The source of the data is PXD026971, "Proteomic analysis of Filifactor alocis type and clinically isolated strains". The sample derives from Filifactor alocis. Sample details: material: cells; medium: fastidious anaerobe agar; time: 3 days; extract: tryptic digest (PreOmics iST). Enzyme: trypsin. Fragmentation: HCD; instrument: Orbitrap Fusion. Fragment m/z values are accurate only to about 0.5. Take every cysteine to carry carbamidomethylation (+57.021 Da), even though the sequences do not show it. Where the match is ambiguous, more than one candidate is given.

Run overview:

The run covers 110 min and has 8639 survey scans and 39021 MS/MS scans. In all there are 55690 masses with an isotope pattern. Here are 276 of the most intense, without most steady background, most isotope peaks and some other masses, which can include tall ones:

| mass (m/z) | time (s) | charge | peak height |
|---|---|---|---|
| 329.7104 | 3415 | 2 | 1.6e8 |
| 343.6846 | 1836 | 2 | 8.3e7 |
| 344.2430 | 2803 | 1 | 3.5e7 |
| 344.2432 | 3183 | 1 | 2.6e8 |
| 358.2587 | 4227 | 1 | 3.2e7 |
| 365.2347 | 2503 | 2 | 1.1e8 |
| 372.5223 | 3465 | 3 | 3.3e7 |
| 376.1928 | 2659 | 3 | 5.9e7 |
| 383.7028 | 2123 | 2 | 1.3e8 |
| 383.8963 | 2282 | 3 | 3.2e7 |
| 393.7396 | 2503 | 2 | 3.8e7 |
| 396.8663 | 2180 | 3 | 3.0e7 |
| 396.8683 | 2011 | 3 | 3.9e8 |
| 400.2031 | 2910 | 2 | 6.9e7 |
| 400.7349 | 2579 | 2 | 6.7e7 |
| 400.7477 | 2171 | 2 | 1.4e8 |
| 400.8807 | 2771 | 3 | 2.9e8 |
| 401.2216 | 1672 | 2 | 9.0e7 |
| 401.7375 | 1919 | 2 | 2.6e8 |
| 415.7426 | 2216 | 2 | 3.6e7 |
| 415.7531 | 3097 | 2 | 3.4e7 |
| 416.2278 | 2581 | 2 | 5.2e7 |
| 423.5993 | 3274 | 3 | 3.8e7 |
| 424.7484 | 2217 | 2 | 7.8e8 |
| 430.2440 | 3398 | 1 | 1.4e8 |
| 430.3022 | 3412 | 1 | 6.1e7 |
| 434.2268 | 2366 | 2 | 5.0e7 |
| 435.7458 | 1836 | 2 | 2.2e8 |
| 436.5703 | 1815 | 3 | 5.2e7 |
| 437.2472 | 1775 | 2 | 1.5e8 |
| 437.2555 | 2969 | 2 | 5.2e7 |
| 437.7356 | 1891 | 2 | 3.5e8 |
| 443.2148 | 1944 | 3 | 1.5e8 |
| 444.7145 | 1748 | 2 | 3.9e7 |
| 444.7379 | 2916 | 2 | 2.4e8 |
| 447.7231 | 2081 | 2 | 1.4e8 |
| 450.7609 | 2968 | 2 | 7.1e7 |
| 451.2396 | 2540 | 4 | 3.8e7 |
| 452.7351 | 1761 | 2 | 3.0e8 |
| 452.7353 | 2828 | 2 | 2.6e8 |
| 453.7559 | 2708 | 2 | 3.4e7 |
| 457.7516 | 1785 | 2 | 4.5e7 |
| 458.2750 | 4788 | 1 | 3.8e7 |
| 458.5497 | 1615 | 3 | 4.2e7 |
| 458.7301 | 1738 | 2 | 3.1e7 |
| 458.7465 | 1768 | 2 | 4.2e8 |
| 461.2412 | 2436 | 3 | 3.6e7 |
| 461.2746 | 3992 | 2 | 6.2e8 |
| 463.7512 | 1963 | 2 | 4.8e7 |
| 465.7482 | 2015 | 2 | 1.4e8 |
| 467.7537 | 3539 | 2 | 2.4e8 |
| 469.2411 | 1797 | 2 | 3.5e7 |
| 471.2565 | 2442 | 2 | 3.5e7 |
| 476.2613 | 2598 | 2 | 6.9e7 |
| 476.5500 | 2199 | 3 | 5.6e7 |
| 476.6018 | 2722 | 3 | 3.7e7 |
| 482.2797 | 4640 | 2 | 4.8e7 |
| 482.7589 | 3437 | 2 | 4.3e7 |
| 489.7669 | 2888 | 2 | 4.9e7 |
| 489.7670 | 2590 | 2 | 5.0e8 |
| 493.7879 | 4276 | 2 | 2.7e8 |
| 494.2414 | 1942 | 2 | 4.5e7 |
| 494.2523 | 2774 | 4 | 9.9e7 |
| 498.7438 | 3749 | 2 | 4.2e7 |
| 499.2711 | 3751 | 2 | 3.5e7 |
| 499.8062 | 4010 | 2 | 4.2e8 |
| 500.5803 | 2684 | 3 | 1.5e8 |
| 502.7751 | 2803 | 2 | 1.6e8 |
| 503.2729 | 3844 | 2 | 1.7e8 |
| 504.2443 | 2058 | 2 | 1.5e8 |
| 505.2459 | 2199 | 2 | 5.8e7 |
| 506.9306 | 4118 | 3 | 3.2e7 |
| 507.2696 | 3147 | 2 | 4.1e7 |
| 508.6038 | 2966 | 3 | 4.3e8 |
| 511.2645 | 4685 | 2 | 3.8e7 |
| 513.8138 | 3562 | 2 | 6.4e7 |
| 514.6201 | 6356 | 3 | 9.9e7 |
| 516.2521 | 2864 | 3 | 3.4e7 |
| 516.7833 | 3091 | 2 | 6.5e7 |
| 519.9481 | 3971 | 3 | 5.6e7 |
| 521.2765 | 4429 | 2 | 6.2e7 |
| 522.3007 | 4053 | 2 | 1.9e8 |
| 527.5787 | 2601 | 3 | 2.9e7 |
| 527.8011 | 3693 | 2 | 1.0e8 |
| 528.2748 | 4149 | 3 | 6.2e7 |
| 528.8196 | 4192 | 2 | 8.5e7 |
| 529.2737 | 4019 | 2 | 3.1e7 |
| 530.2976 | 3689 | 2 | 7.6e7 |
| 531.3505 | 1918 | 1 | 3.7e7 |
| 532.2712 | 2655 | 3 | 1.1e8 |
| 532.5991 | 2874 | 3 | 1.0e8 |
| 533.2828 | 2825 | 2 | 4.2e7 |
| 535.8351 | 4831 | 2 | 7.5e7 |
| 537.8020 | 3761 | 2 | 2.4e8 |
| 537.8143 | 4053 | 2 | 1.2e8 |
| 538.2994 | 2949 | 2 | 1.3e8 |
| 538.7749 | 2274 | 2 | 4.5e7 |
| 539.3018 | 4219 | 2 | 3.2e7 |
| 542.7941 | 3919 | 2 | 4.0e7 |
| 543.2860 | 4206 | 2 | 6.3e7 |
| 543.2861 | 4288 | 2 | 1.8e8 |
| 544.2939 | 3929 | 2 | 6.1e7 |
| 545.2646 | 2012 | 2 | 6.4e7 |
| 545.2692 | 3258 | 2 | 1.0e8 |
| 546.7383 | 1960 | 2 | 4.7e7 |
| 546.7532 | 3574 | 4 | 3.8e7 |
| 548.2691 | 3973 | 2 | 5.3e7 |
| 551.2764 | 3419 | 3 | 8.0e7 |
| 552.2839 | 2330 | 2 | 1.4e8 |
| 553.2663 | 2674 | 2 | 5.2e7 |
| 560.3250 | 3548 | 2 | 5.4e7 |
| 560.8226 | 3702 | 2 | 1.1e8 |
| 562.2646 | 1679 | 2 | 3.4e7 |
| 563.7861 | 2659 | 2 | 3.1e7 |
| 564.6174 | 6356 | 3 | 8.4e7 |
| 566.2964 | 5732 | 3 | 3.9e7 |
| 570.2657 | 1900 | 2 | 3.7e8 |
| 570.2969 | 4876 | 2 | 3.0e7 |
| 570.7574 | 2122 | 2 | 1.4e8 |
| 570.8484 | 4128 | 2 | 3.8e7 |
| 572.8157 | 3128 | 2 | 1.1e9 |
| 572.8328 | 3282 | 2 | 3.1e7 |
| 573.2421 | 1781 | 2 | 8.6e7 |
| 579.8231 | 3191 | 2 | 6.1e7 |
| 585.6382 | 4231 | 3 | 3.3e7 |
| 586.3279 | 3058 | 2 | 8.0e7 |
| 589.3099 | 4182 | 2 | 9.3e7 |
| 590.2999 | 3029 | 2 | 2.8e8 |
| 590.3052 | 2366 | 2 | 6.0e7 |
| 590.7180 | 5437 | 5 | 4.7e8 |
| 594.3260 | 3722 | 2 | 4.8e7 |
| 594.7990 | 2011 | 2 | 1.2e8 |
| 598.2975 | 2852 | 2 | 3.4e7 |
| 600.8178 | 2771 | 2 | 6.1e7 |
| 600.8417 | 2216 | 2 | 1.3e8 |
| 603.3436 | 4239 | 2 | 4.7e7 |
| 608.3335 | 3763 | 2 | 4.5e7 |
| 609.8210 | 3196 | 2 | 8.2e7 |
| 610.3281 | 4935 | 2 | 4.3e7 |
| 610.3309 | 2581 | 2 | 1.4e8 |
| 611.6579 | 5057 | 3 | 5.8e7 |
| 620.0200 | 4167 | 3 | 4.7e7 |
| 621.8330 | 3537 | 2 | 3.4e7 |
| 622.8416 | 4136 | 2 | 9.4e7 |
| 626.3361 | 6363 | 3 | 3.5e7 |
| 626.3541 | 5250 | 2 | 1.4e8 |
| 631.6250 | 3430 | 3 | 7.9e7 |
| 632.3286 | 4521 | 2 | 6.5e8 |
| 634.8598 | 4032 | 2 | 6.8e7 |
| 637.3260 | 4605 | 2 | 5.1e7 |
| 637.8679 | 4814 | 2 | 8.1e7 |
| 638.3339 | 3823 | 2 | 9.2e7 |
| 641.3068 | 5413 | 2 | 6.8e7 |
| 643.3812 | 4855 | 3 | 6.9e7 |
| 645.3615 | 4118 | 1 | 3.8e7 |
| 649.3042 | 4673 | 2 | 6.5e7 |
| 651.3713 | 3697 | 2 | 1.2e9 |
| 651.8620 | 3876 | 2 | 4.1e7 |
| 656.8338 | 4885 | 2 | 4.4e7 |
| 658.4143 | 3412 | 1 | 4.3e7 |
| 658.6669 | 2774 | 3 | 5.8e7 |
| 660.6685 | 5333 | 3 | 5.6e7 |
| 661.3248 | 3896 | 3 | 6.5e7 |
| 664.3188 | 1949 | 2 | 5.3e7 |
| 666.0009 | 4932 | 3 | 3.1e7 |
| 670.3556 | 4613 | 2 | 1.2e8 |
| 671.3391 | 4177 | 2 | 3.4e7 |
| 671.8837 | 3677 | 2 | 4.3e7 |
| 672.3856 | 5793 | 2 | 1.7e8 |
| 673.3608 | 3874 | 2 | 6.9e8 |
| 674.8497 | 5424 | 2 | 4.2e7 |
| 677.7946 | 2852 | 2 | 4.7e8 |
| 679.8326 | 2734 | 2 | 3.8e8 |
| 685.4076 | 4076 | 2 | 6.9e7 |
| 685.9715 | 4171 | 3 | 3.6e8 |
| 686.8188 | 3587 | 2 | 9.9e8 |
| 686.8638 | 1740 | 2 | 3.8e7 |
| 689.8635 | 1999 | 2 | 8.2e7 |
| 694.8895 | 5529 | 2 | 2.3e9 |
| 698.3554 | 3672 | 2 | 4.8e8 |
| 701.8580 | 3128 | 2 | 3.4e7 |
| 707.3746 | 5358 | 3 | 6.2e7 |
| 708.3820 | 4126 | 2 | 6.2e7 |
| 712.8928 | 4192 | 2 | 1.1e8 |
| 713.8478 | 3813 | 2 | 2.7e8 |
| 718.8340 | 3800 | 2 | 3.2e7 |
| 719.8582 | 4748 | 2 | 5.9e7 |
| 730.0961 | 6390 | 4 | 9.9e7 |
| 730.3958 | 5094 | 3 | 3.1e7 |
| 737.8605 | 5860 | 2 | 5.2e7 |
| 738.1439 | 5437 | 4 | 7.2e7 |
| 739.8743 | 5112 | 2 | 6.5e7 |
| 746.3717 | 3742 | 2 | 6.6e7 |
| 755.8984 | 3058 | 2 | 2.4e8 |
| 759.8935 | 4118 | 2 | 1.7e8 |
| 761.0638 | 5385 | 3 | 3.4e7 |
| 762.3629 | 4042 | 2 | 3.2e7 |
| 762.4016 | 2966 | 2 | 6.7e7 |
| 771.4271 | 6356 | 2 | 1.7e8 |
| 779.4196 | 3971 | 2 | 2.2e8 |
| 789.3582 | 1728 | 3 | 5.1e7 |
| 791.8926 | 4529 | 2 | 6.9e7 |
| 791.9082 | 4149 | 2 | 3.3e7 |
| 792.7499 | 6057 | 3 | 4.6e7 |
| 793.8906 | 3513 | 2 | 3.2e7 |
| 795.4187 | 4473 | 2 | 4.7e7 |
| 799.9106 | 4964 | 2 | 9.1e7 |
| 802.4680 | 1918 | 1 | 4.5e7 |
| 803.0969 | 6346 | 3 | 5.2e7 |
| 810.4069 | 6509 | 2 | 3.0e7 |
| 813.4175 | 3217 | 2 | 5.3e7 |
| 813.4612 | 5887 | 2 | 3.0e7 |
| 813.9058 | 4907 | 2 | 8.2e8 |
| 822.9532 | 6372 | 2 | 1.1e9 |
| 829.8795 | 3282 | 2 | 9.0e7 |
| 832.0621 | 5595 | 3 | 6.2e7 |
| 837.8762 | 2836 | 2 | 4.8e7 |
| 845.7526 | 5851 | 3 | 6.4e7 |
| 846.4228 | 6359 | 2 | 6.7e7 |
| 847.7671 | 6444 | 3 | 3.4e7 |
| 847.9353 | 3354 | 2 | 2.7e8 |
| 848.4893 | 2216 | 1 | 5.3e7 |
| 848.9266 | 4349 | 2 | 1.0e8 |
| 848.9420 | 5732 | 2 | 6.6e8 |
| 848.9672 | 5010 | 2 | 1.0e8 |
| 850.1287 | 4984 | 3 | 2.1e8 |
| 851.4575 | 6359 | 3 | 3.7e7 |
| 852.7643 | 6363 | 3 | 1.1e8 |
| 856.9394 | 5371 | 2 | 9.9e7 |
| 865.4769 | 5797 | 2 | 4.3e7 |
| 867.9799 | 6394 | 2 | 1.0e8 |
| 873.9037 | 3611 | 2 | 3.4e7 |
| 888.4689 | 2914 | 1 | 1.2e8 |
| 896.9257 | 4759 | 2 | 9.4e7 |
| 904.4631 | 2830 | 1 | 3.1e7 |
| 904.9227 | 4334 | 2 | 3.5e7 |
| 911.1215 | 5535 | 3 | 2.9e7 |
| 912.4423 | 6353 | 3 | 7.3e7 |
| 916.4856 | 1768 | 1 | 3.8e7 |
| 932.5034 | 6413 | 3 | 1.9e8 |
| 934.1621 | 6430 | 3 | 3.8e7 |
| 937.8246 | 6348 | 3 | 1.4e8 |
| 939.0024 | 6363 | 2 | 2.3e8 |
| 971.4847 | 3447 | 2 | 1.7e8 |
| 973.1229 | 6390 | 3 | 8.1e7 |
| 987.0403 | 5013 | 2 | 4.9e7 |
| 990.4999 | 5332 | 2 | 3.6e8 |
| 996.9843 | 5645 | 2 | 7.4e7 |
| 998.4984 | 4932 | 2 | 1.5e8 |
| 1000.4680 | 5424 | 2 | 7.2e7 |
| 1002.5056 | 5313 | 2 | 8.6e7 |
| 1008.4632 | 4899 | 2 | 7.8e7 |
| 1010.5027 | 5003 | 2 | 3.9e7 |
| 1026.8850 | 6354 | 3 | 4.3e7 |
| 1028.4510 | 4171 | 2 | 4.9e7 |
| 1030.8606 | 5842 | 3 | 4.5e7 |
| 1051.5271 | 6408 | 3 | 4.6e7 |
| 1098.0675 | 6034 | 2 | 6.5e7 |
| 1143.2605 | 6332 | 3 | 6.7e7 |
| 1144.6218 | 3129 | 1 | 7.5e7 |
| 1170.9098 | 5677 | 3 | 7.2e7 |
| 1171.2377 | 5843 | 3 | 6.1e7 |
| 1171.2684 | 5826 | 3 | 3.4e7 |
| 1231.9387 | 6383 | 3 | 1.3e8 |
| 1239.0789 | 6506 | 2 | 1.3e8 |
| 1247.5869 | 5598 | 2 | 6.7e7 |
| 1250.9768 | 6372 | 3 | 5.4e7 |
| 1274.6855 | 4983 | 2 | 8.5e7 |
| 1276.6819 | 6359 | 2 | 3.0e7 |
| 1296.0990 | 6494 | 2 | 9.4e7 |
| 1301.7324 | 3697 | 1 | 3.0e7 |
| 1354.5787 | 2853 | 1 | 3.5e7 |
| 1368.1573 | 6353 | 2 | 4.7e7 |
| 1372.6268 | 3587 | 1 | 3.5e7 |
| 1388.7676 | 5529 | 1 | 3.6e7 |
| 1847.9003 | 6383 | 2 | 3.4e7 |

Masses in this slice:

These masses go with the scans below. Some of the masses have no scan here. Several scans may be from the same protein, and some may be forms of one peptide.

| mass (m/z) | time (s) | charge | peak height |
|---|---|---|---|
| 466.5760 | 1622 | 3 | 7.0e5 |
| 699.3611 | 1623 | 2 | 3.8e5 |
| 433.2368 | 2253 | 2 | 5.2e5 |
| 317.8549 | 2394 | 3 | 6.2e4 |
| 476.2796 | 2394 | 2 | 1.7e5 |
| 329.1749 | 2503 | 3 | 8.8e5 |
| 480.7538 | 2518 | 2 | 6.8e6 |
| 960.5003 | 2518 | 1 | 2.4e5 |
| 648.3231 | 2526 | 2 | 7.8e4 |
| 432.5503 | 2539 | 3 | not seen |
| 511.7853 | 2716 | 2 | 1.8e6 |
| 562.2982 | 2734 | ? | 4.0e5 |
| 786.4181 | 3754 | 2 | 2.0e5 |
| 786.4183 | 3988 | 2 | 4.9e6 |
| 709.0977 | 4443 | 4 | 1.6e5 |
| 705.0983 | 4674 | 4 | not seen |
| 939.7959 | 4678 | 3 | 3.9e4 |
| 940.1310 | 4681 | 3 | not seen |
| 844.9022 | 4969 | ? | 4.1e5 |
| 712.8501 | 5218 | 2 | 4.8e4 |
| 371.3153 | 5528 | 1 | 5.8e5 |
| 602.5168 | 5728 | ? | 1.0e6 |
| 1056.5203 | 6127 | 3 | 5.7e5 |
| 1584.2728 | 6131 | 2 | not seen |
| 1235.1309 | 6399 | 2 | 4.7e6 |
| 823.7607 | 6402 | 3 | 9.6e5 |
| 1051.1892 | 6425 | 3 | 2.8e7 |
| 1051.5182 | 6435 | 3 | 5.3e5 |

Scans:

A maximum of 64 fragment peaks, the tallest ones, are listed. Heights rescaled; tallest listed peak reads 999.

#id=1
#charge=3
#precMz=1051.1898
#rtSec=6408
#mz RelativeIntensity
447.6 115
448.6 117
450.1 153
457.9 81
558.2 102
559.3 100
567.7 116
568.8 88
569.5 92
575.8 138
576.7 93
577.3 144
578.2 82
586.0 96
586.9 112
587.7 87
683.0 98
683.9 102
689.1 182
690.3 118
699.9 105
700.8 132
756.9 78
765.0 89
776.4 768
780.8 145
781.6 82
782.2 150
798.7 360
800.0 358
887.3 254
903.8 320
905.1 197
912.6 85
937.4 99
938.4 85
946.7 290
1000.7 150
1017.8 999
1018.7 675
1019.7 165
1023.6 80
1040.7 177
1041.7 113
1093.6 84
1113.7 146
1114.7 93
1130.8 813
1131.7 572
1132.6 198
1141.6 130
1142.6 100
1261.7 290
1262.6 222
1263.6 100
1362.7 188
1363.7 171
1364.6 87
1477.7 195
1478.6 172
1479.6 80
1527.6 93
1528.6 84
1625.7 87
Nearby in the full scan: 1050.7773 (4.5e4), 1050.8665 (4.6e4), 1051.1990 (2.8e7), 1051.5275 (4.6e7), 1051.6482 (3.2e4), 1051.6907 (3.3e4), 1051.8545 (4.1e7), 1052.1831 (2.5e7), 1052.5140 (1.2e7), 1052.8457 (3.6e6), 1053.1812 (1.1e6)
Ions assigned: 781.6 b8-NH3; 798.7 b8; 903.8 y8; 912.6 b9; 1000.7 y9-NH3; 1017.8 y9; 1018.7 y9 M+1; 1023.6 b10-NH3; 1040.7 b10; 1041.7 b10 M+1; 1113.7 y10-NH3 or a11; 1130.8 y10; 1131.7 y10 M+1; 1141.6 b11; 1142.6 b11 M+1; 1261.7 y11; 1262.6 y11 M+1; 1362.7 y12; 1363.7 y12 M+1; 1477.7 y13; 1478.6 y13 M+1
Hits:
- ALTEGLNVNQTQEEFDTMLNQSIESIVK, probability 90%
Source protein: fructose-bisphosphate aldolase (HMPREF0389_00042, D6GR38)

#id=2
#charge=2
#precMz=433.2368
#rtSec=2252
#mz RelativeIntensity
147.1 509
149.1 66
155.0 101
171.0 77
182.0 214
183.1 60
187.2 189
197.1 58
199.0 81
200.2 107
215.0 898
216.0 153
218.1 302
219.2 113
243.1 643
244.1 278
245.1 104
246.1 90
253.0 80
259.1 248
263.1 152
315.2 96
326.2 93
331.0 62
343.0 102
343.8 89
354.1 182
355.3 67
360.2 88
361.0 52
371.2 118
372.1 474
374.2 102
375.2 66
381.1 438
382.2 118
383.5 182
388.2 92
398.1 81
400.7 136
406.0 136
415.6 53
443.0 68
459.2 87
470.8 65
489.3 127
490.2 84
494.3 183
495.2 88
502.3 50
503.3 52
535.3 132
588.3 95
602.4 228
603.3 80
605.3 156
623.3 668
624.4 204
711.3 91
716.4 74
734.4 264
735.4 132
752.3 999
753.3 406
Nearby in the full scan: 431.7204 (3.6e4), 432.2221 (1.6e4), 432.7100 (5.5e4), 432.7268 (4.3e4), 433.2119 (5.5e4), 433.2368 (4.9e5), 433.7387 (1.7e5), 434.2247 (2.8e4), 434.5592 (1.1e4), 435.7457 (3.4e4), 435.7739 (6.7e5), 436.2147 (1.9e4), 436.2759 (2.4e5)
Ions assigned: 147.1 y1; 215.0 a2; 218.1 y2; 243.1 b2; 354.1 b3-H2O; 372.1 b3; 381.1 y3; 382.2 y3 M+1; 494.3 y4; 605.3 y5-H2O; 623.3 y5; 624.4 y5 M+1; 752.3 y6; 753.3 y6 M+1
Hits:
- IEELYAK, probability 99%
Source protein: Aspartate-semialdehyde dehydrogenase (asd, D6GSA1)

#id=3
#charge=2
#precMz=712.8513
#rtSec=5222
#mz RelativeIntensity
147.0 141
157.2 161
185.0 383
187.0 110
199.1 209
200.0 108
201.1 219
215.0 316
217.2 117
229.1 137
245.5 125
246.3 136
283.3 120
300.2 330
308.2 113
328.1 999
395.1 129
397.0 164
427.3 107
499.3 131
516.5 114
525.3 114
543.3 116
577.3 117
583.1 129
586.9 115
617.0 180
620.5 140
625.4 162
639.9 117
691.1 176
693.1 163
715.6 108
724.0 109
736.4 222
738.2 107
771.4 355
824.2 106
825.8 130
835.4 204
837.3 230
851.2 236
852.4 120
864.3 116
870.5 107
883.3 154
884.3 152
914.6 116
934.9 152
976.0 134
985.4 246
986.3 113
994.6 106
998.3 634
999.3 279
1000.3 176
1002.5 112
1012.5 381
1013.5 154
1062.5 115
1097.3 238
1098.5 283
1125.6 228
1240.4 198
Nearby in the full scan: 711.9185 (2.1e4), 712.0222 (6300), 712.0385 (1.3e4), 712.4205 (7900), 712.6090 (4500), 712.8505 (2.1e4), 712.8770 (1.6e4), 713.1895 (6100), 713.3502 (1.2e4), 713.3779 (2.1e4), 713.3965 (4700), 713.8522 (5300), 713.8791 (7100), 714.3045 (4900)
Ions assigned: 147.0 y1; 187.0 a2; 215.0 b2; 300.2 a3; 328.1 b3; 691.1 y6; 851.2 y7; 852.4 y7 M+1; 998.3 y8; 999.3 y8 M+1; 1097.3 y9
Hits:
- VDLVFCALNMDK, probability 85%
- something else, probability 15%
Source protein: Aspartate-semialdehyde dehydrogenase (asd, D6GSA1)

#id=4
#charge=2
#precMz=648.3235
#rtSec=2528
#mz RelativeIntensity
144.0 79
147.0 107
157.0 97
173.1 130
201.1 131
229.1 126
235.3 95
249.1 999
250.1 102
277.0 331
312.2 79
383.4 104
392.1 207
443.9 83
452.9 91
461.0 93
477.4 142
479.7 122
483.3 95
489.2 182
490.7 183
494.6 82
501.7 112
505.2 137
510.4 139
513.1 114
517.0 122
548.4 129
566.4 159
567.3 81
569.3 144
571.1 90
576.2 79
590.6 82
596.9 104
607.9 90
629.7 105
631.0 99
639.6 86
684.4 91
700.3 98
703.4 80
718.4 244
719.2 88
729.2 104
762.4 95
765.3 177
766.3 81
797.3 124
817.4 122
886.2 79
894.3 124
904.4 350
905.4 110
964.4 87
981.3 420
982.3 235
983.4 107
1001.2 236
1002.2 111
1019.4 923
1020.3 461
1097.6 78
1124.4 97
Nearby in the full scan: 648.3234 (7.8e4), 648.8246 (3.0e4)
Ions assigned: 147.0 y1; 249.1 a2; 277.0 b2; 392.1 b3; 452.9 y7++; 489.2 y3; 510.4 y8++; 700.3 y5-H2O; 718.4 y5; 719.2 y5 M+1; 817.4 y6; 904.4 y7; 905.4 y7 M+1; 1019.4 y8; 1020.3 y8 M+1
Hits:
- YIDSVNDRWK, probability 99%
Source protein: Aspartate-semialdehyde dehydrogenase (asd, D6GSA1)

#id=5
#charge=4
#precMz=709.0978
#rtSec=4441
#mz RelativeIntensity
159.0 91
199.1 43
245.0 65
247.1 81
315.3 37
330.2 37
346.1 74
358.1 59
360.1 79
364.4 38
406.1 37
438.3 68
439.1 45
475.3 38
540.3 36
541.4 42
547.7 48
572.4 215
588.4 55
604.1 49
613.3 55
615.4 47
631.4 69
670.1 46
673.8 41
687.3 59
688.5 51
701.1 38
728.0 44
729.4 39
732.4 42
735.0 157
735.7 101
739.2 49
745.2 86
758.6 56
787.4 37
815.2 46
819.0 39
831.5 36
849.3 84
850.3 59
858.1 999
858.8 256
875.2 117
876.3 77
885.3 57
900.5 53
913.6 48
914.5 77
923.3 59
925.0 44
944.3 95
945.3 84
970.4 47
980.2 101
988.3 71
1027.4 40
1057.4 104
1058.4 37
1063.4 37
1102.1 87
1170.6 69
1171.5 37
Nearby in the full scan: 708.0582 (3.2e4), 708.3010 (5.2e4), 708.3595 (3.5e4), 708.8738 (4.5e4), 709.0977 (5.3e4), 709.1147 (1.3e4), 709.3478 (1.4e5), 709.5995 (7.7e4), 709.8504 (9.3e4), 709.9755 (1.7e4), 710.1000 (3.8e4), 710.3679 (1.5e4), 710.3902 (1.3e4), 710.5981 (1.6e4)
Ions assigned: 159.0 imm(W); 346.1 y3; 572.4 y15+++; 735.0 y19+++; 745.2 y13++; 858.1 y15++; 875.2 b7; 876.3 b7 M+1; 900.5 y8; 923.3 y16++; 970.4 b8-H2O; 980.2 y17++; 988.3 b8; 1102.1 y19++
Hits:
- WTEDVPM[Oxidation]LMPEINSHHLEAIQAQK, probability 95%
Source protein: Aspartate-semialdehyde dehydrogenase (asd, D6GSA1)

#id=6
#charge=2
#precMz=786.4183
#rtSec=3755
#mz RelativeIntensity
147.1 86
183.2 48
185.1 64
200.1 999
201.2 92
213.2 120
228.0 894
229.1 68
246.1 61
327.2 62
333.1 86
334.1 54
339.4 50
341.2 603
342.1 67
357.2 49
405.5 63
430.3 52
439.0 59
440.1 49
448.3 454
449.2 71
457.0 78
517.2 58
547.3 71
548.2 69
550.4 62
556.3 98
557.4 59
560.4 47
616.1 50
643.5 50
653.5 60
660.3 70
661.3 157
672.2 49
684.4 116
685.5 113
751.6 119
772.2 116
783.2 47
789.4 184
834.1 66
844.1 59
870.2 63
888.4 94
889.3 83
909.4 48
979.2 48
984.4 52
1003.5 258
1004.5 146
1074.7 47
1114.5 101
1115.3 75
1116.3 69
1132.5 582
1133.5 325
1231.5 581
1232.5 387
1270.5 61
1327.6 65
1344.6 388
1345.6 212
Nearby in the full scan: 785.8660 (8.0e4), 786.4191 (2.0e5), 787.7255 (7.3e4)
Ions assigned: 147.1 y1; 200.1 a2; 228.0 b2; 246.1 y2; 333.1 y3; 341.2 b3; 448.3 y4; 449.2 y4 M+1; 547.3 y5; 661.3 y6; 684.4 b6; 789.4 y7; 888.4 y8; 1003.5 y9; 1004.5 y9 M+1; 1114.5 y10-H2O; 1132.5 y10; 1133.5 y10 M+1; 1231.5 y11; 1232.5 y11 M+1; 1327.6 y12-NH3; 1344.6 y12; 1345.6 y12 M+1
Hits:
- NIIVEDVQNVDSVK, probability 99%
Source protein: Aspartate-semialdehyde dehydrogenase (asd, D6GSA1)

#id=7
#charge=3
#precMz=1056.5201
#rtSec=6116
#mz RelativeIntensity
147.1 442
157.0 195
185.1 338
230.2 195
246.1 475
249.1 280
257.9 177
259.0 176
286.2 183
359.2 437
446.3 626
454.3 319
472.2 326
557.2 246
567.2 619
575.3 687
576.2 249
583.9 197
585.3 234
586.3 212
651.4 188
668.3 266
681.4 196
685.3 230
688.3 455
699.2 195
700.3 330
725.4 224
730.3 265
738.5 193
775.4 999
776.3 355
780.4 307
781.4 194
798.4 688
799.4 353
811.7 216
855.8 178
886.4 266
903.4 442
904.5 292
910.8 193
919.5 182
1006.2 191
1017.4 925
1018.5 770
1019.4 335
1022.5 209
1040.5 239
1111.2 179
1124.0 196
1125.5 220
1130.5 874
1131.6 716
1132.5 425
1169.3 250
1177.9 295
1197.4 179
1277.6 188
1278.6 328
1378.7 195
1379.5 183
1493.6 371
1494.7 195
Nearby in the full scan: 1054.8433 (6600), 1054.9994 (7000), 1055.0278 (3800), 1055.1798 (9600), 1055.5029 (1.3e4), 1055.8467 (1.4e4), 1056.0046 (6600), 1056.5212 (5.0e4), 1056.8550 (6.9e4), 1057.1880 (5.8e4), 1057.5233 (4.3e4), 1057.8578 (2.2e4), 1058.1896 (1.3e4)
Relative to scan 1, the neutral mass is about 15.99 Da heavier. The peaks in common include that scan's b8, b10, y8, y9 and y10. Moved by the same mass: scan 1's y11 to 1277.6, y12 to 1378.7, y13 to 1493.6.
Ions assigned: 147.1 y1; 157.0 a2; 185.1 b2; 246.1 y2; 286.2 b3; 359.2 y3; 446.3 y4; 472.2 b5; 557.2 y5-H2O or a6; 567.2 b6-H2O; 575.3 y5; 576.2 y5 M+1; 585.3 b6; 688.3 y6; 699.2 b7; 775.4 y7; 776.3 y7 M+1; 780.4 b8-H2O; 781.4 b8-H2O M+1; 798.4 b8; 799.4 b8 M+1; 886.4 y8-NH3 or b16-H2O++; 903.4 y8; 904.5 y8 M+1; 1017.4 y9; 1022.5 b10-H2O; 1040.5 b10; 1124.0 b20-H2O++; 1130.5 y10; 1131.6 y10 M+1; 1197.4 b21++; 1277.6 y11; 1378.7 y12; 1379.5 y12 M+1; 1493.6 y13; 1494.7 y13 M+1
Hits:
- ALTEGLNVNQTQEEFDTM[Oxidation]LNQSIESIVK, probability 99%
Source protein: fructose-bisphosphate aldolase (HMPREF0389_00042, D6GR38)

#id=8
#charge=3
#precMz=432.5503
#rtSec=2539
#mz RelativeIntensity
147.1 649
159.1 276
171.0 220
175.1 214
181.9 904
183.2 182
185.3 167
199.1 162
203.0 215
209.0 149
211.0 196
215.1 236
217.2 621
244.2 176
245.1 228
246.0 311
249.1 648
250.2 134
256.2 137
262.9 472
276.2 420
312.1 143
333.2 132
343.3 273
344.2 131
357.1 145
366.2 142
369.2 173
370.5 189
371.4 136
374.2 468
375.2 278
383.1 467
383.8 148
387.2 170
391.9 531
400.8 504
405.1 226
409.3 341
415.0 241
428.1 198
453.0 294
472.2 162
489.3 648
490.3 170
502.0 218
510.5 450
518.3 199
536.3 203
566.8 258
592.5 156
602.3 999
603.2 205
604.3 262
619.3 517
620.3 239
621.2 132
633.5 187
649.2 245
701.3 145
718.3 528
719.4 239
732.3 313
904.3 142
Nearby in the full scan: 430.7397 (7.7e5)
The same neutral mass as scan 4, in a different charge state and at about the same time. The peaks in common include that scan's y1, y3, y5, y7, y7++ and y8++.
Ions assigned: 147.1 y1; 159.1 imm(W); 245.1 y3++; 249.1 a2; 333.2 y2; 374.2 b3-H2O; 409.3 y6++; 453.0 y7++; 489.3 y3; 490.3 y3 M+1; 510.5 y8++; 604.3 y4; 701.3 y5-NH3; 718.3 y5; 719.4 y5 M+1; 904.3 y7
Hits:
- YIDSVNDRWK, probability 99%
Source protein: Aspartate-semialdehyde dehydrogenase (asd, D6GSA1)

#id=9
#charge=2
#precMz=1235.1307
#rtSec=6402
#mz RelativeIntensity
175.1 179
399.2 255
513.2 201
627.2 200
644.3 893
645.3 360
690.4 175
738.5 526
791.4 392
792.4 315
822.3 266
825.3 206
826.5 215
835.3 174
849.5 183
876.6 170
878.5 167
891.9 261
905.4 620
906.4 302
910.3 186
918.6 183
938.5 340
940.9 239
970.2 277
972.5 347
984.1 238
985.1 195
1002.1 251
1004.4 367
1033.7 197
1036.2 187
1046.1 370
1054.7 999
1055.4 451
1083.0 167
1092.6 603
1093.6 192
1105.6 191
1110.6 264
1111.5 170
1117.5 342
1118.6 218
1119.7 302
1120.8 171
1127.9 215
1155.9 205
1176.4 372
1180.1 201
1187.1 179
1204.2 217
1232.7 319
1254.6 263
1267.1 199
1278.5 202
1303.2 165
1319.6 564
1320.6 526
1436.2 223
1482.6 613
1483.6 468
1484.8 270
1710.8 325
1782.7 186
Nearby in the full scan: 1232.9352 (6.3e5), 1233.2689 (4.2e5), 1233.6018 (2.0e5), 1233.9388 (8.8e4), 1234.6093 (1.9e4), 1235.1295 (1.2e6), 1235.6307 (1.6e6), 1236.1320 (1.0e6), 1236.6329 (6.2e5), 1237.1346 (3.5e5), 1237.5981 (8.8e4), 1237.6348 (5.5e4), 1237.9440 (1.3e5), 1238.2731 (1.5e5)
Ions assigned: 175.1 y1; 627.2 y5-NH3; 644.3 y5; 645.3 y5 M+1; 791.4 y6; 905.4 y7; 906.4 y7 M+1; 1004.4 y8; 1054.7 y18++; 1117.5 y9; 1118.6 y9 M+1; 1232.7 y10; 1319.6 y11; 1320.6 y11 M+1; 1482.6 y12; 1483.6 y12 M+1
Hits:
- FTIPTEANLYSDLVNFPCVLR, probability 99%
Source protein: fructose-bisphosphate aldolase (HMPREF0389_00042, D6GR38)

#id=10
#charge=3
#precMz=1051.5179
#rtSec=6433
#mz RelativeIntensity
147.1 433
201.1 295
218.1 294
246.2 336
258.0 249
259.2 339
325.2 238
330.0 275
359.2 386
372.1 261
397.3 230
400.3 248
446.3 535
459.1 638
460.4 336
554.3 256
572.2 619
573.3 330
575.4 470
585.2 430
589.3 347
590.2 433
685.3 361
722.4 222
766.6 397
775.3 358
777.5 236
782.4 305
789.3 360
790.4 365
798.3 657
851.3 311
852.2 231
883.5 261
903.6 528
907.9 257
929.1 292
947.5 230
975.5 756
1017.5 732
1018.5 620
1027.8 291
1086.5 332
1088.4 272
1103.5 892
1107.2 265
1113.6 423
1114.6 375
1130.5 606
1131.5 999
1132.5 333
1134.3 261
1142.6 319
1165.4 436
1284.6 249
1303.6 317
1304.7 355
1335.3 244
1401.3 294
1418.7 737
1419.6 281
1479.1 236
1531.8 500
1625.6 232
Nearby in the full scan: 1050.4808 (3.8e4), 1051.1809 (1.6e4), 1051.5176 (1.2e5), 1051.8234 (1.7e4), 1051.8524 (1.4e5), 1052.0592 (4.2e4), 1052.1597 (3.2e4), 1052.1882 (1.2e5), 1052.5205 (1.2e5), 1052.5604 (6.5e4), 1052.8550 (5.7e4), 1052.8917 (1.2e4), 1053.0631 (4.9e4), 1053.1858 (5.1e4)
Ions assigned: 147.1 y1; 246.2 y2; 258.0 a3; 359.2 y3; 397.3 b4-H2O; 446.3 y4; 575.4 y5; 585.2 b6; 775.3 y7; 798.3 b8; 903.6 y8; 1131.5 y10; 1132.5 y10 M+1; 1284.6 y22++; 1625.6 y14
Hits:
- ALTEGLNVNQTQEEFDTMLN[Deamidated]QSIESIVK, probability 35%
- ALTEGLNVN[Deamidated]QTQEEFDTMLNQSIESIVK, probability 25%
- ALTEGLN[Deamidated]VNQTQEEFDTMLNQSIESIVK, probability 20%
- ALTEGLNVNQ[Deamidated]TQEEFDTMLNQSIESIVK, probability 5%
- something else, probability 15%
Source protein: fructose-bisphosphate aldolase (HMPREF0389_00042, D6GR38)

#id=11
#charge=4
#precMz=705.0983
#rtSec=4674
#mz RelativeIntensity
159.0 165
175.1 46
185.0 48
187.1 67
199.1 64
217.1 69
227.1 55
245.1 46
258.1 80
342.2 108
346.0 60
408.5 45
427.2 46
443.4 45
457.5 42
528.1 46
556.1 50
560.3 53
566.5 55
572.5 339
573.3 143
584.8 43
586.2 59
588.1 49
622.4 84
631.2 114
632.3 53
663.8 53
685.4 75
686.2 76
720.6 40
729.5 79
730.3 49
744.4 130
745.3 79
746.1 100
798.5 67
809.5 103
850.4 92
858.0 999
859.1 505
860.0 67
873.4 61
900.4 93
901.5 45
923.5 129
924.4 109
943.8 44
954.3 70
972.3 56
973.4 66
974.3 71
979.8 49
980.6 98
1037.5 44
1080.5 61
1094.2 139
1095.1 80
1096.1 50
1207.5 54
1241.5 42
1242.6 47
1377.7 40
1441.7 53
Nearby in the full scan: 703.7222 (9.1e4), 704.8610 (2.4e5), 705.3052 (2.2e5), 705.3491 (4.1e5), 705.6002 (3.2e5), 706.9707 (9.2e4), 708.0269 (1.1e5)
Compared with scan 5, the neutral mass is about 16.00 Da lighter. The peaks in common include scan 5's y3, y8, y15++, y15+++ and y16++. Moved by the same mass, divided by the ion's charge: that scan's b8 to 972.3, y19++ to 1094.2.
Ions assigned: 159.0 imm(W); 258.1 y2-NH3; 346.0 y3; 572.5 y15+++; 631.2 b5; 632.3 b5 M+1; 744.4 b19+++; 809.5 y14++; 858.0 y15++; 900.4 y8; 901.5 y8 M+1; 923.5 y16++; 954.3 b8-H2O; 972.3 b8; 1037.5 y9; 1080.5 b18++; 1094.2 y19++
Hits:
- WTEDVPMLMPEINSHHLEAIQAQK, probability 99%
Source protein: Aspartate-semialdehyde dehydrogenase (asd, D6GSA1)

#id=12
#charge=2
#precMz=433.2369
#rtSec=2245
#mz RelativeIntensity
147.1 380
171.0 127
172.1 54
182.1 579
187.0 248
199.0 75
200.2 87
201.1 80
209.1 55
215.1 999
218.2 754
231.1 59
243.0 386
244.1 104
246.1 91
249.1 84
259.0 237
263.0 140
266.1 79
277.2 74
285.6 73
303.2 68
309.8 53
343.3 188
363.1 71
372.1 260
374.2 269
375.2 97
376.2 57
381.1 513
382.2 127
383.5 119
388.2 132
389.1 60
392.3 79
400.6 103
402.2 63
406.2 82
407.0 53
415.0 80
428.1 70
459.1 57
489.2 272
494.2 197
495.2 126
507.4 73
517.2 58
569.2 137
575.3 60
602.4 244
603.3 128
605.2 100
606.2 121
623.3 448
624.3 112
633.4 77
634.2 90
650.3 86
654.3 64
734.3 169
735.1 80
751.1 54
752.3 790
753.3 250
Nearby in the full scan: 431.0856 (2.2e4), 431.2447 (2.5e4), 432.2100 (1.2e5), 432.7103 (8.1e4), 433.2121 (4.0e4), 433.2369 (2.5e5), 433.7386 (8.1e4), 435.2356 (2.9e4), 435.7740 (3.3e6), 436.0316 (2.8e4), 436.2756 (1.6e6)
The same precursor as scan 2 and at about the same time. Recurring here: that scan's b2, b3, y1, y2, y3, y4, y5 and y6.
Ions assigned: 147.1 y1; 215.1 a2; 218.2 y2; 243.0 b2; 363.1 y3-H2O; 372.1 b3; 381.1 y3; 382.2 y3 M+1; 494.2 y4; 605.2 y5-H2O; 623.3 y5; 624.3 y5 M+1; 734.3 y6-H2O; 735.1 y6-H2O M+1; 752.3 y6; 753.3 y6 M+1
Hits:
- IEELYAK, probability 99%
Source protein: Aspartate-semialdehyde dehydrogenase (asd, D6GSA1)

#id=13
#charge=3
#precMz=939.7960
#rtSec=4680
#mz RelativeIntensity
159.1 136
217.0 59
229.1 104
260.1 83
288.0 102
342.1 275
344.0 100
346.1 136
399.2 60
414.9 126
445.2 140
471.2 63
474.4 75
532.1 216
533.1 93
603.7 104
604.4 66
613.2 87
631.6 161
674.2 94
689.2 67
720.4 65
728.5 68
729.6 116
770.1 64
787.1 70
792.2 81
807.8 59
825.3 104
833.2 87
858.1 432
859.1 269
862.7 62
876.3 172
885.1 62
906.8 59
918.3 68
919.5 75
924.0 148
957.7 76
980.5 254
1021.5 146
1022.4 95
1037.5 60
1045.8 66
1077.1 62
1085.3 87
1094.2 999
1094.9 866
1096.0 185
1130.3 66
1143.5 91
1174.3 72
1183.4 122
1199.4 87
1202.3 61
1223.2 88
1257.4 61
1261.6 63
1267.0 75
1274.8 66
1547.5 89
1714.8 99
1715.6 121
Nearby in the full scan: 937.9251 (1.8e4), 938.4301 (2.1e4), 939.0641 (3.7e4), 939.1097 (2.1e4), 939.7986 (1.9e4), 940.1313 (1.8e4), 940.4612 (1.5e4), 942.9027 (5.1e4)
The same neutral mass as scan 11, in a different charge state and at about the same time. Recurring here: that scan's y3, y9, y15++ and y19++.
Ions assigned: 159.1 imm(W); 288.0 b2; 346.1 y3; 474.4 y4; 532.1 b4; 533.1 b4 M+1; 613.2 b5-H2O; 729.6 y19+++; 858.1 y15++; 980.5 y17++; 1037.5 y9; 1045.8 y18++; 1085.3 b9-H2O or y19-H2O++; 1094.2 y19++; 1143.5 y20++; 1183.4 b10-NH3; 1261.6 y11; 1714.8 y15; 1715.6 y15 M+1
Hits:
- WTEDVPMLMPEINSHHLEAIQAQK, probability 99%
Source protein: Aspartate-semialdehyde dehydrogenase (asd, D6GSA1)

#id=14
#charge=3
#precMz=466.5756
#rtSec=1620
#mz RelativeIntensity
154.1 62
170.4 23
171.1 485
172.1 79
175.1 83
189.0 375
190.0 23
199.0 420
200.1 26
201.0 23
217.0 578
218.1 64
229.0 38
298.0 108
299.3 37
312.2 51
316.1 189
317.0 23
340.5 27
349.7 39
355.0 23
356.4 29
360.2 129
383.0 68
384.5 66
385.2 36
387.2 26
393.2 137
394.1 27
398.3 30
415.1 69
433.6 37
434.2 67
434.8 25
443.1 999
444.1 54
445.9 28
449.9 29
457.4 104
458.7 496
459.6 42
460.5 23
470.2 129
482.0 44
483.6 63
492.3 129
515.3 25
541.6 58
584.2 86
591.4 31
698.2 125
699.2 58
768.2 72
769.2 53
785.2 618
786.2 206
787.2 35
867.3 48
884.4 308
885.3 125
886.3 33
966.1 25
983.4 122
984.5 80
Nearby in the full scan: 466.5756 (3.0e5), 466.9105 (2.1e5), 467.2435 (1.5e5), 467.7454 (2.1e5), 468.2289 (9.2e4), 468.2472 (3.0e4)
Ions assigned: 175.1 y1; 189.0 a2; 199.0 b2-H2O; 217.0 b2; 298.0 b3-H2O or b6-H2O++; 312.2 y2; 316.1 b3; 349.7 y6++; 383.0 y3; 393.2 y7++; 415.1 b4; 443.1 y8++; 470.2 y4; 492.3 y9++; 584.2 y5; 591.4 y11++; 698.2 y6; 699.2 y6 M+1; 785.2 y7; 786.2 y7 M+1; 884.4 y8; 885.3 y8 M+1; 983.4 y9; 984.5 y9 M+1
Hits:
- SEVVVVSNNSAHR, probability 99%
Source protein: Aspartate-semialdehyde dehydrogenase (asd, D6GSA1)

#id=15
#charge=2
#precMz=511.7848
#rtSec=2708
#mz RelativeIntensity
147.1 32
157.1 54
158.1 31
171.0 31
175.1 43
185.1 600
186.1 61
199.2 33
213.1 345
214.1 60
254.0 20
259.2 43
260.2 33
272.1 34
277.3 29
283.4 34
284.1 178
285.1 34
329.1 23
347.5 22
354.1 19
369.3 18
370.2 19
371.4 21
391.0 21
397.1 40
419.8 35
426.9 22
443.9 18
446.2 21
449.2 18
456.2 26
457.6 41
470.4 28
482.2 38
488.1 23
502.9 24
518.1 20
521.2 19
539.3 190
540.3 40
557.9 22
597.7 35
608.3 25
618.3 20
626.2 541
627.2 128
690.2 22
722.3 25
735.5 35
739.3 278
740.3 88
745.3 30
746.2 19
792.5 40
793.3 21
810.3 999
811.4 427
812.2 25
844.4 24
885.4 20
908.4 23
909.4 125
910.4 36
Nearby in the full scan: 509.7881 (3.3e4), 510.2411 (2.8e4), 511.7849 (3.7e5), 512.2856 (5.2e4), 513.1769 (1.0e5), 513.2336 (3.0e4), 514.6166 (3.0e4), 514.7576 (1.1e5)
Ions assigned: 157.1 y1-H2O; 175.1 y1; 185.1 a2; 213.1 b2; 284.1 b3; 369.3 a4; 482.2 y4; 521.2 y5-H2O; 539.3 y5; 540.3 y5 M+1; 608.3 y6-H2O; 626.2 y6; 627.2 y6 M+1; 722.3 y7-NH3; 739.3 y7; 740.3 y7 M+1; 810.3 y8; 811.4 y8 M+1; 909.4 y9; 910.4 y9 M+1
Hits:
- IVALSGGYSR, probability 99%
Source protein: fructose-bisphosphate aldolase (HMPREF0389_00042, D6GR38)

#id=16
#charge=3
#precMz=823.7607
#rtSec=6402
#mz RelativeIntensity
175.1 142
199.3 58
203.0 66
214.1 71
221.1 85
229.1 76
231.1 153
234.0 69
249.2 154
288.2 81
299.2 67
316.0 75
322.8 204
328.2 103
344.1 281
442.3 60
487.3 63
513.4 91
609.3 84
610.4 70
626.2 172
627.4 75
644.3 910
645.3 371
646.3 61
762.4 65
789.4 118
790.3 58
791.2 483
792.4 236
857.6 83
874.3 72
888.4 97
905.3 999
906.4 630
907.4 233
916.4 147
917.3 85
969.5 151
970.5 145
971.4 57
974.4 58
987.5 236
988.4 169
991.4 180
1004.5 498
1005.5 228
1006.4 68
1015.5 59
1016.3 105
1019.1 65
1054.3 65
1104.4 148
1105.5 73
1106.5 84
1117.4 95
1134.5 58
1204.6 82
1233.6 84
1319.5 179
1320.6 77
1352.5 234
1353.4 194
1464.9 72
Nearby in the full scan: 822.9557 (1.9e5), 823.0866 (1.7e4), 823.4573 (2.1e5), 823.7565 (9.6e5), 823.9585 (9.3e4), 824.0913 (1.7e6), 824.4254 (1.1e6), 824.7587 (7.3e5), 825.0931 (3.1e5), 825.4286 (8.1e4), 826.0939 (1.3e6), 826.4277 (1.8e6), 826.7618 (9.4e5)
The same neutral mass as scan 9, in a different charge state and at about the same time. The peaks in common include scan 9's y1, y5, y6, y7, y8, y9 and y11.
Ions assigned: 175.1 y1; 221.1 a2; 231.1 b2-H2O; 249.2 b2; 288.2 y2; 322.8 y5++; 344.1 b3-H2O; 626.2 y5-H2O; 644.3 y5; 645.3 y5 M+1; 789.4 y13-H2O++; 791.2 y6; 792.4 y6 M+1; 874.3 b8; 888.4 y7-NH3; 905.3 y7; 906.4 y7 M+1; 969.5 b9-H2O; 987.5 b9; 988.4 b9 M+1; 1004.5 y8; 1005.5 y8 M+1; 1117.4 y9; 1319.5 y11; 1320.6 y11 M+1; 1352.5 b12; 1353.4 b12 M+1
Hits:
- FTIPTEANLYSDLVNFPCVLR, probability 90%
Source protein: fructose-bisphosphate aldolase (HMPREF0389_00042, D6GR38)

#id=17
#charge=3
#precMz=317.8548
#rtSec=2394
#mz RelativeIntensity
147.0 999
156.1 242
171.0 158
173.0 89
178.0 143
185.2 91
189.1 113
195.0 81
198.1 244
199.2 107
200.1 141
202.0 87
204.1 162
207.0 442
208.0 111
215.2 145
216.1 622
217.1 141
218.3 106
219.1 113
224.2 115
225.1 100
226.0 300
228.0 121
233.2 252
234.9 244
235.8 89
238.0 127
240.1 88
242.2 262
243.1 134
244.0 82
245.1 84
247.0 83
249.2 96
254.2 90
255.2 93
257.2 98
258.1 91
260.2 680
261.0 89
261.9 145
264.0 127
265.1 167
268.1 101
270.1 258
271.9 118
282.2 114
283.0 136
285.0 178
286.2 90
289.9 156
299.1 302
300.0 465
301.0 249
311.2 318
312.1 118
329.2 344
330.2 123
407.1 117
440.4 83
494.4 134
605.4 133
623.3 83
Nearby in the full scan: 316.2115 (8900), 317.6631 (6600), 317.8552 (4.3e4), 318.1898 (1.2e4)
Ions assigned: 147.0 y1; 216.1 b2; 260.2 y2; 311.2 b3-H2O; 329.2 b3; 407.1 y3; 494.4 y4; 623.3 y5
Hits:
- SKIESFLK, probability 99%
Source protein: fructose-bisphosphate aldolase (HMPREF0389_00042, D6GR38)

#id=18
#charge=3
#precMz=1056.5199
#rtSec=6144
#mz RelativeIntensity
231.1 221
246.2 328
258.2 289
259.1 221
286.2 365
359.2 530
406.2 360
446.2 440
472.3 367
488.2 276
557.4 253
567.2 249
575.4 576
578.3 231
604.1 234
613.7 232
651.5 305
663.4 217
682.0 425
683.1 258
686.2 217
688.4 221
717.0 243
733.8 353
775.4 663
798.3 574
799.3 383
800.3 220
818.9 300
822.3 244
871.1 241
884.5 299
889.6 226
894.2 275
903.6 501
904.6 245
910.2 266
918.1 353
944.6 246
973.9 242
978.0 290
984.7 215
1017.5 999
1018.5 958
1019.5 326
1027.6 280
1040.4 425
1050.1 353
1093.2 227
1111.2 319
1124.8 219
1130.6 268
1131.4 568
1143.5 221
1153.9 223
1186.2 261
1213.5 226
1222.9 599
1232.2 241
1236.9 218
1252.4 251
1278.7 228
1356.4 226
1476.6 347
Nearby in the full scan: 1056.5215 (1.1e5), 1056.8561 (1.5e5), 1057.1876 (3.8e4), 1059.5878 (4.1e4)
The same precursor as scan 7 and at about the same time. Shared peaks include scan 7's y3, y4, y5, y6, y7, y8, y9 and y10.
Ions assigned: 246.2 y2; 258.2 a3; 286.2 b3; 359.2 y3; 446.2 y4; 472.3 b5; 557.4 y5-H2O or a6; 567.2 b6-H2O; 575.4 y5; 688.4 y6; 775.4 y7; 798.3 b8; 799.3 b8 M+1; 884.5 a9; 903.6 y8; 904.6 y8 M+1; 1017.5 y9; 1040.4 b10; 1130.6 y10
Hits:
- ALTEGLNVNQTQEEFDTM[Oxidation]LNQSIESIVK, probability 90%
Source protein: fructose-bisphosphate aldolase (HMPREF0389_00042, D6GR38)

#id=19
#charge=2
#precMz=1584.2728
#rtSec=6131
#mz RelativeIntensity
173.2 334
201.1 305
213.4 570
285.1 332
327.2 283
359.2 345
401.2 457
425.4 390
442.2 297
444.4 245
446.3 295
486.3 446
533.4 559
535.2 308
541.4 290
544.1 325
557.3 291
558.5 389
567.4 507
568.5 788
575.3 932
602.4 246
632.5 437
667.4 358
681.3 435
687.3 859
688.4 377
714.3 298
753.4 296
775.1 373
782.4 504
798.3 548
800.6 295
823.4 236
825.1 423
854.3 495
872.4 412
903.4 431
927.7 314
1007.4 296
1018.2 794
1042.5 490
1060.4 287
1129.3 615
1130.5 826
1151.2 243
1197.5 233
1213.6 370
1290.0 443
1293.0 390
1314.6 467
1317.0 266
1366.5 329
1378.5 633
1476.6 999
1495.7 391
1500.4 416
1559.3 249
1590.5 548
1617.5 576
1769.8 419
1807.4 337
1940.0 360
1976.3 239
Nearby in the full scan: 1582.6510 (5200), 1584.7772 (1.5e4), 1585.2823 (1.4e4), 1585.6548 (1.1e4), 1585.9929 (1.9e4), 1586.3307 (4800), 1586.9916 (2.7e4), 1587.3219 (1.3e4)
Same neutral mass as scan 18, in a different charge state and at about the same time. Shared peaks include that scan's b8, y3, y4, y5, y8 and y10.
Ions assigned: 359.2 y3; 446.3 y4; 557.3 a6 or y5-H2O; 575.3 y5; 681.3 b7-H2O; 798.3 b8; 903.4 y8; 1130.5 y10; 1378.5 y12; 1769.8 y15
Hits:
- ALTEGLNVNQTQEEFDTM[Oxidation]LNQSIESIVK, probability 90%
Source protein: fructose-bisphosphate aldolase (HMPREF0389_00042, D6GR38)

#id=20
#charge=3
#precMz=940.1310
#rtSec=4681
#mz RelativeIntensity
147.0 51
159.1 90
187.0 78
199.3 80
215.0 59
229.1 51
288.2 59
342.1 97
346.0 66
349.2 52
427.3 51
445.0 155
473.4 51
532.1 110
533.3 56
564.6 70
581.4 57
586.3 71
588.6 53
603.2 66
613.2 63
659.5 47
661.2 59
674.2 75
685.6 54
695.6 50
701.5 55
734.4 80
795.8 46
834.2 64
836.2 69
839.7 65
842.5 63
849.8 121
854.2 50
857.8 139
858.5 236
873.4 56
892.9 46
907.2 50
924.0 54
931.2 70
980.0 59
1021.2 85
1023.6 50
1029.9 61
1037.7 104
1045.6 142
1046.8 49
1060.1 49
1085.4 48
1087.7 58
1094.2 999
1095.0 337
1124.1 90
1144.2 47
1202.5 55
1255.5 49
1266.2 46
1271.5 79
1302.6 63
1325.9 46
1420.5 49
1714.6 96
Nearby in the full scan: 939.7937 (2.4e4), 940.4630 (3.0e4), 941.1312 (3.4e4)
Ions assigned: 147.0 y1; 159.1 imm(W); 288.2 b2; 346.0 y3; 532.1 b4; 603.2 a5; 613.2 b5-H2O; 857.8 y15++; 980.0 y17++; 1037.7 y9; 1045.6 y18++; 1094.2 y19++; 1714.6 y15
Hits:
- WTEDVPMLMPEINSHHLEAIQAQK isolated at M+1, probability 90%
Source protein: Aspartate-semialdehyde dehydrogenase (asd, D6GSA1)

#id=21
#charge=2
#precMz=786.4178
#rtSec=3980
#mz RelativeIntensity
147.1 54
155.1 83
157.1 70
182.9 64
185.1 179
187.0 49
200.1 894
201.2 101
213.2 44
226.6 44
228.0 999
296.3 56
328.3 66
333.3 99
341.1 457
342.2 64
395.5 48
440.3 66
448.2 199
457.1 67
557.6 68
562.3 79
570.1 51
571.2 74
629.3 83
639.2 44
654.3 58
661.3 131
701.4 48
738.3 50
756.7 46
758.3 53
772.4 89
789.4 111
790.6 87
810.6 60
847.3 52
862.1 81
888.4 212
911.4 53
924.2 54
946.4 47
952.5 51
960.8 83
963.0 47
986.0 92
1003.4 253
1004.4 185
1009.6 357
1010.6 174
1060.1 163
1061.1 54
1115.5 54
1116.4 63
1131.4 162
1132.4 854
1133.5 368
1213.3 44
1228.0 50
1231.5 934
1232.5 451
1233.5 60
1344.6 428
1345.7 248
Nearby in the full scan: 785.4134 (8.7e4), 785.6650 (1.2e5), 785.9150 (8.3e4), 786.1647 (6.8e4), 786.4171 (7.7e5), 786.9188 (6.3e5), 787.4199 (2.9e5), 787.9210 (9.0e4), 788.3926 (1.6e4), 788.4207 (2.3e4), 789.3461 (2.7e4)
The same precursor as scan 6, but 4 min later. The peaks in common include scan 6's y4, y6, y7, y8, y9, y10, y11 and y12.
Ions assigned: 147.1 y1; 200.1 a2; 228.0 b2; 333.3 y3; 341.1 b3; 440.3 b4; 448.2 y4; 661.3 y6; 772.4 y7-NH3; 789.4 y7; 888.4 y8; 911.4 b8; 1003.4 y9; 1004.4 y9 M+1; 1115.5 y10-NH3; 1132.4 y10; 1133.5 y10 M+1; 1231.5 y11; 1232.5 y11 M+1; 1344.6 y12; 1345.7 y12 M+1
Hits:
- NIIVEDVQNVDSVK, probability 99%
Source protein: Aspartate-semialdehyde dehydrogenase (asd, D6GSA1)

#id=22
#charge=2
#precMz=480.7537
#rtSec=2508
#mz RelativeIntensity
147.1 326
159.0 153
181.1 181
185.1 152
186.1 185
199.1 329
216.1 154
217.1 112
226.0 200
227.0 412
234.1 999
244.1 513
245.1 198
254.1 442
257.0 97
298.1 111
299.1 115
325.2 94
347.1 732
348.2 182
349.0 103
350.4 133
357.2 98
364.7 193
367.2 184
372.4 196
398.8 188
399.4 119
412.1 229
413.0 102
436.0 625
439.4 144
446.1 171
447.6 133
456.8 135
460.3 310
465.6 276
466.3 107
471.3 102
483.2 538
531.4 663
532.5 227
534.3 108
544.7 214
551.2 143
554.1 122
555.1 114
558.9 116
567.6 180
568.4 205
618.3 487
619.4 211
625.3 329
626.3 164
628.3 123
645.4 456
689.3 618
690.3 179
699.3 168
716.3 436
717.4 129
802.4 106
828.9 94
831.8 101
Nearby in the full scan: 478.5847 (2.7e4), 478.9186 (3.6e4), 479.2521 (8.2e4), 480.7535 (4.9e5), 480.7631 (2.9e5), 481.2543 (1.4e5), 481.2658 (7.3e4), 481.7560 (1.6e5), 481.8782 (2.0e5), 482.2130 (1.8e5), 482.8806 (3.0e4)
Ions assigned: 147.1 y1; 216.1 y2-H2O; 227.0 b2-H2O; 234.1 y2; 298.1 b3-H2O; 347.1 y3; 412.1 b4-H2O; 460.3 y4; 483.2 b5-H2O; 531.4 y5; 532.5 y5 M+1; 628.3 y6-NH3; 645.4 y6; 699.3 y7-NH3 or a7; 716.3 y7; 717.4 y7 M+1
Hits:
- EDANALLSK, probability 99%
Source protein: fructose-bisphosphate aldolase (HMPREF0389_00042, D6GR38)

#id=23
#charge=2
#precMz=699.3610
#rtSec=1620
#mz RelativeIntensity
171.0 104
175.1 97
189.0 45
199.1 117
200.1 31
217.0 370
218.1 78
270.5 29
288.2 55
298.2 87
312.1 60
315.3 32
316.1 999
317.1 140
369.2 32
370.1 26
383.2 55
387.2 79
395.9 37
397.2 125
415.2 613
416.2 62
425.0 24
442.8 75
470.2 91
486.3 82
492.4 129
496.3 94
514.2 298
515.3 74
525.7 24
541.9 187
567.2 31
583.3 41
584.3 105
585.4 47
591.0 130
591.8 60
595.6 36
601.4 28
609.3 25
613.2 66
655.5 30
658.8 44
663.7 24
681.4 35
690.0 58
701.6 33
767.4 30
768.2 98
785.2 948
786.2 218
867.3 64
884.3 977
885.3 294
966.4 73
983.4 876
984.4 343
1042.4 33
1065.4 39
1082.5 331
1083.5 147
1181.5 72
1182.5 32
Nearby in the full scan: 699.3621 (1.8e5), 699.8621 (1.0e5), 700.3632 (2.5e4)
Same neutral mass as scan 14, at another charge and at about the same time. The peaks in common include that scan's y3, y4, y5, y7, y8, y8++, y9 and y9++.
Ions assigned: 175.1 y1; 189.0 a2; 199.1 b2-H2O; 217.0 b2; 288.2 a3; 298.2 b3-H2O; 312.1 y2; 316.1 b3; 383.2 y3; 387.2 a4; 397.2 b4-H2O; 415.2 b4; 416.2 b4 M+1; 442.8 y8++; 470.2 y4; 486.3 a5; 492.4 y9++; 496.3 b5-H2O; 514.2 b5; 515.3 b5 M+1; 541.9 y10++; 567.2 y5-NH3; 584.3 y5; 613.2 b6; 681.4 y6-NH3; 767.4 y7-H2O; 768.2 y7-NH3; 785.2 y7; 786.2 y7 M+1; 884.3 y8; 885.3 y8 M+1; 966.4 y9-NH3; 983.4 y9; 984.4 y9 M+1; 1065.4 y10-NH3; 1082.5 y10; 1083.5 y10 M+1; 1181.5 y11; 1182.5 y11 M+1
Hits:
- SEVVVVSNNSAHR, probability 99%
Source protein: Aspartate-semialdehyde dehydrogenase (asd, D6GSA1)

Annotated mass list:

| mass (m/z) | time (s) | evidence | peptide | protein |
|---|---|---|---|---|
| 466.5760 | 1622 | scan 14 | SEVVVVSNNSAHR | asd |
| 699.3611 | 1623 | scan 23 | SEVVVVSNNSAHR | asd |
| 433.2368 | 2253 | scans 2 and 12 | IEELYAK | asd |
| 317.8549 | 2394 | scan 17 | SKIESFLK | fructose-bisphosphate aldolase (D6GR38) |
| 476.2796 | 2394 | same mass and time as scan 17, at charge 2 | SKIESFLK | fructose-bisphosphate aldolase (D6GR38) |
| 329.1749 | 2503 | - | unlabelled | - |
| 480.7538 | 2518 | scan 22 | EDANALLSK | fructose-bisphosphate aldolase (D6GR38) |
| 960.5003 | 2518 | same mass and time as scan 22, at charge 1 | EDANALLSK | fructose-bisphosphate aldolase (D6GR38) |
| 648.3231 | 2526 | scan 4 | YIDSVNDRWK | asd |
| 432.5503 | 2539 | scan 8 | YIDSVNDRWK | asd |
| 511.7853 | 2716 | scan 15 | IVALSGGYSR | fructose-bisphosphate aldolase (D6GR38) |
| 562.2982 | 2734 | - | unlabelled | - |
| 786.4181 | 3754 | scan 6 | NIIVEDVQNVDSVK | asd |
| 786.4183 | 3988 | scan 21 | NIIVEDVQNVDSVK | asd |
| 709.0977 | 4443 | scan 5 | WTEDVPM[Oxidation]LMPEINSHHLEAIQAQK | asd |
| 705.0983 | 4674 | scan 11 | WTEDVPMLMPEINSHHLEAIQAQK | asd |
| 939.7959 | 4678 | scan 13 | WTEDVPMLMPEINSHHLEAIQAQK | asd |
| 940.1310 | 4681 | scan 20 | WTEDVPMLMPEINSHHLEAIQAQK isolated at M+1 | asd |
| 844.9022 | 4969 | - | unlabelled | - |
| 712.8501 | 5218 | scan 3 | VDLVFCALNMDK | asd |
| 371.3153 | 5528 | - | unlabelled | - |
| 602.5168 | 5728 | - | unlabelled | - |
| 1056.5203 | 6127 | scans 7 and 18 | ALTEGLNVNQTQEEFDTM[Oxidation]LNQSIESIVK | fructose-bisphosphate aldolase (D6GR38) |
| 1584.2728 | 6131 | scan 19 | ALTEGLNVNQTQEEFDTM[Oxidation]LNQSIESIVK | fructose-bisphosphate aldolase (D6GR38) |
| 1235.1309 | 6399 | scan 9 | FTIPTEANLYSDLVNFPCVLR | fructose-bisphosphate aldolase (D6GR38) |
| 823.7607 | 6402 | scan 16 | FTIPTEANLYSDLVNFPCVLR | fructose-bisphosphate aldolase (D6GR38) |
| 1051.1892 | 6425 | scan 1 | ALTEGLNVNQTQEEFDTMLNQSIESIVK | fructose-bisphosphate aldolase (D6GR38) |
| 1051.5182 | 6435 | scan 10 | ALTEGLNVNQTQEEFDTMLN[Deamidated]QSIESIVK (uncertain) | fructose-bisphosphate aldolase (D6GR38) |

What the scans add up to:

- Scans 1, 7, 9, 10, 15, 16, 17, 18, 19 and 22: 5 peptides of fructose-bisphosphate aldolase (HMPREF0389_00042, D6GR38). These scans cover residues 186-193, 213-252 and 263-290 of its 295 residues.
- Scans 2, 3, 4, 5, 6, 8, 11, 12, 13, 14, 20, 21 and 23: 6 peptides of Aspartate-semialdehyde dehydrogenase (asd, D6GSA1). These scans cover residues 45-54, 65-78, 81-92 and 98-141 of its 358 residues.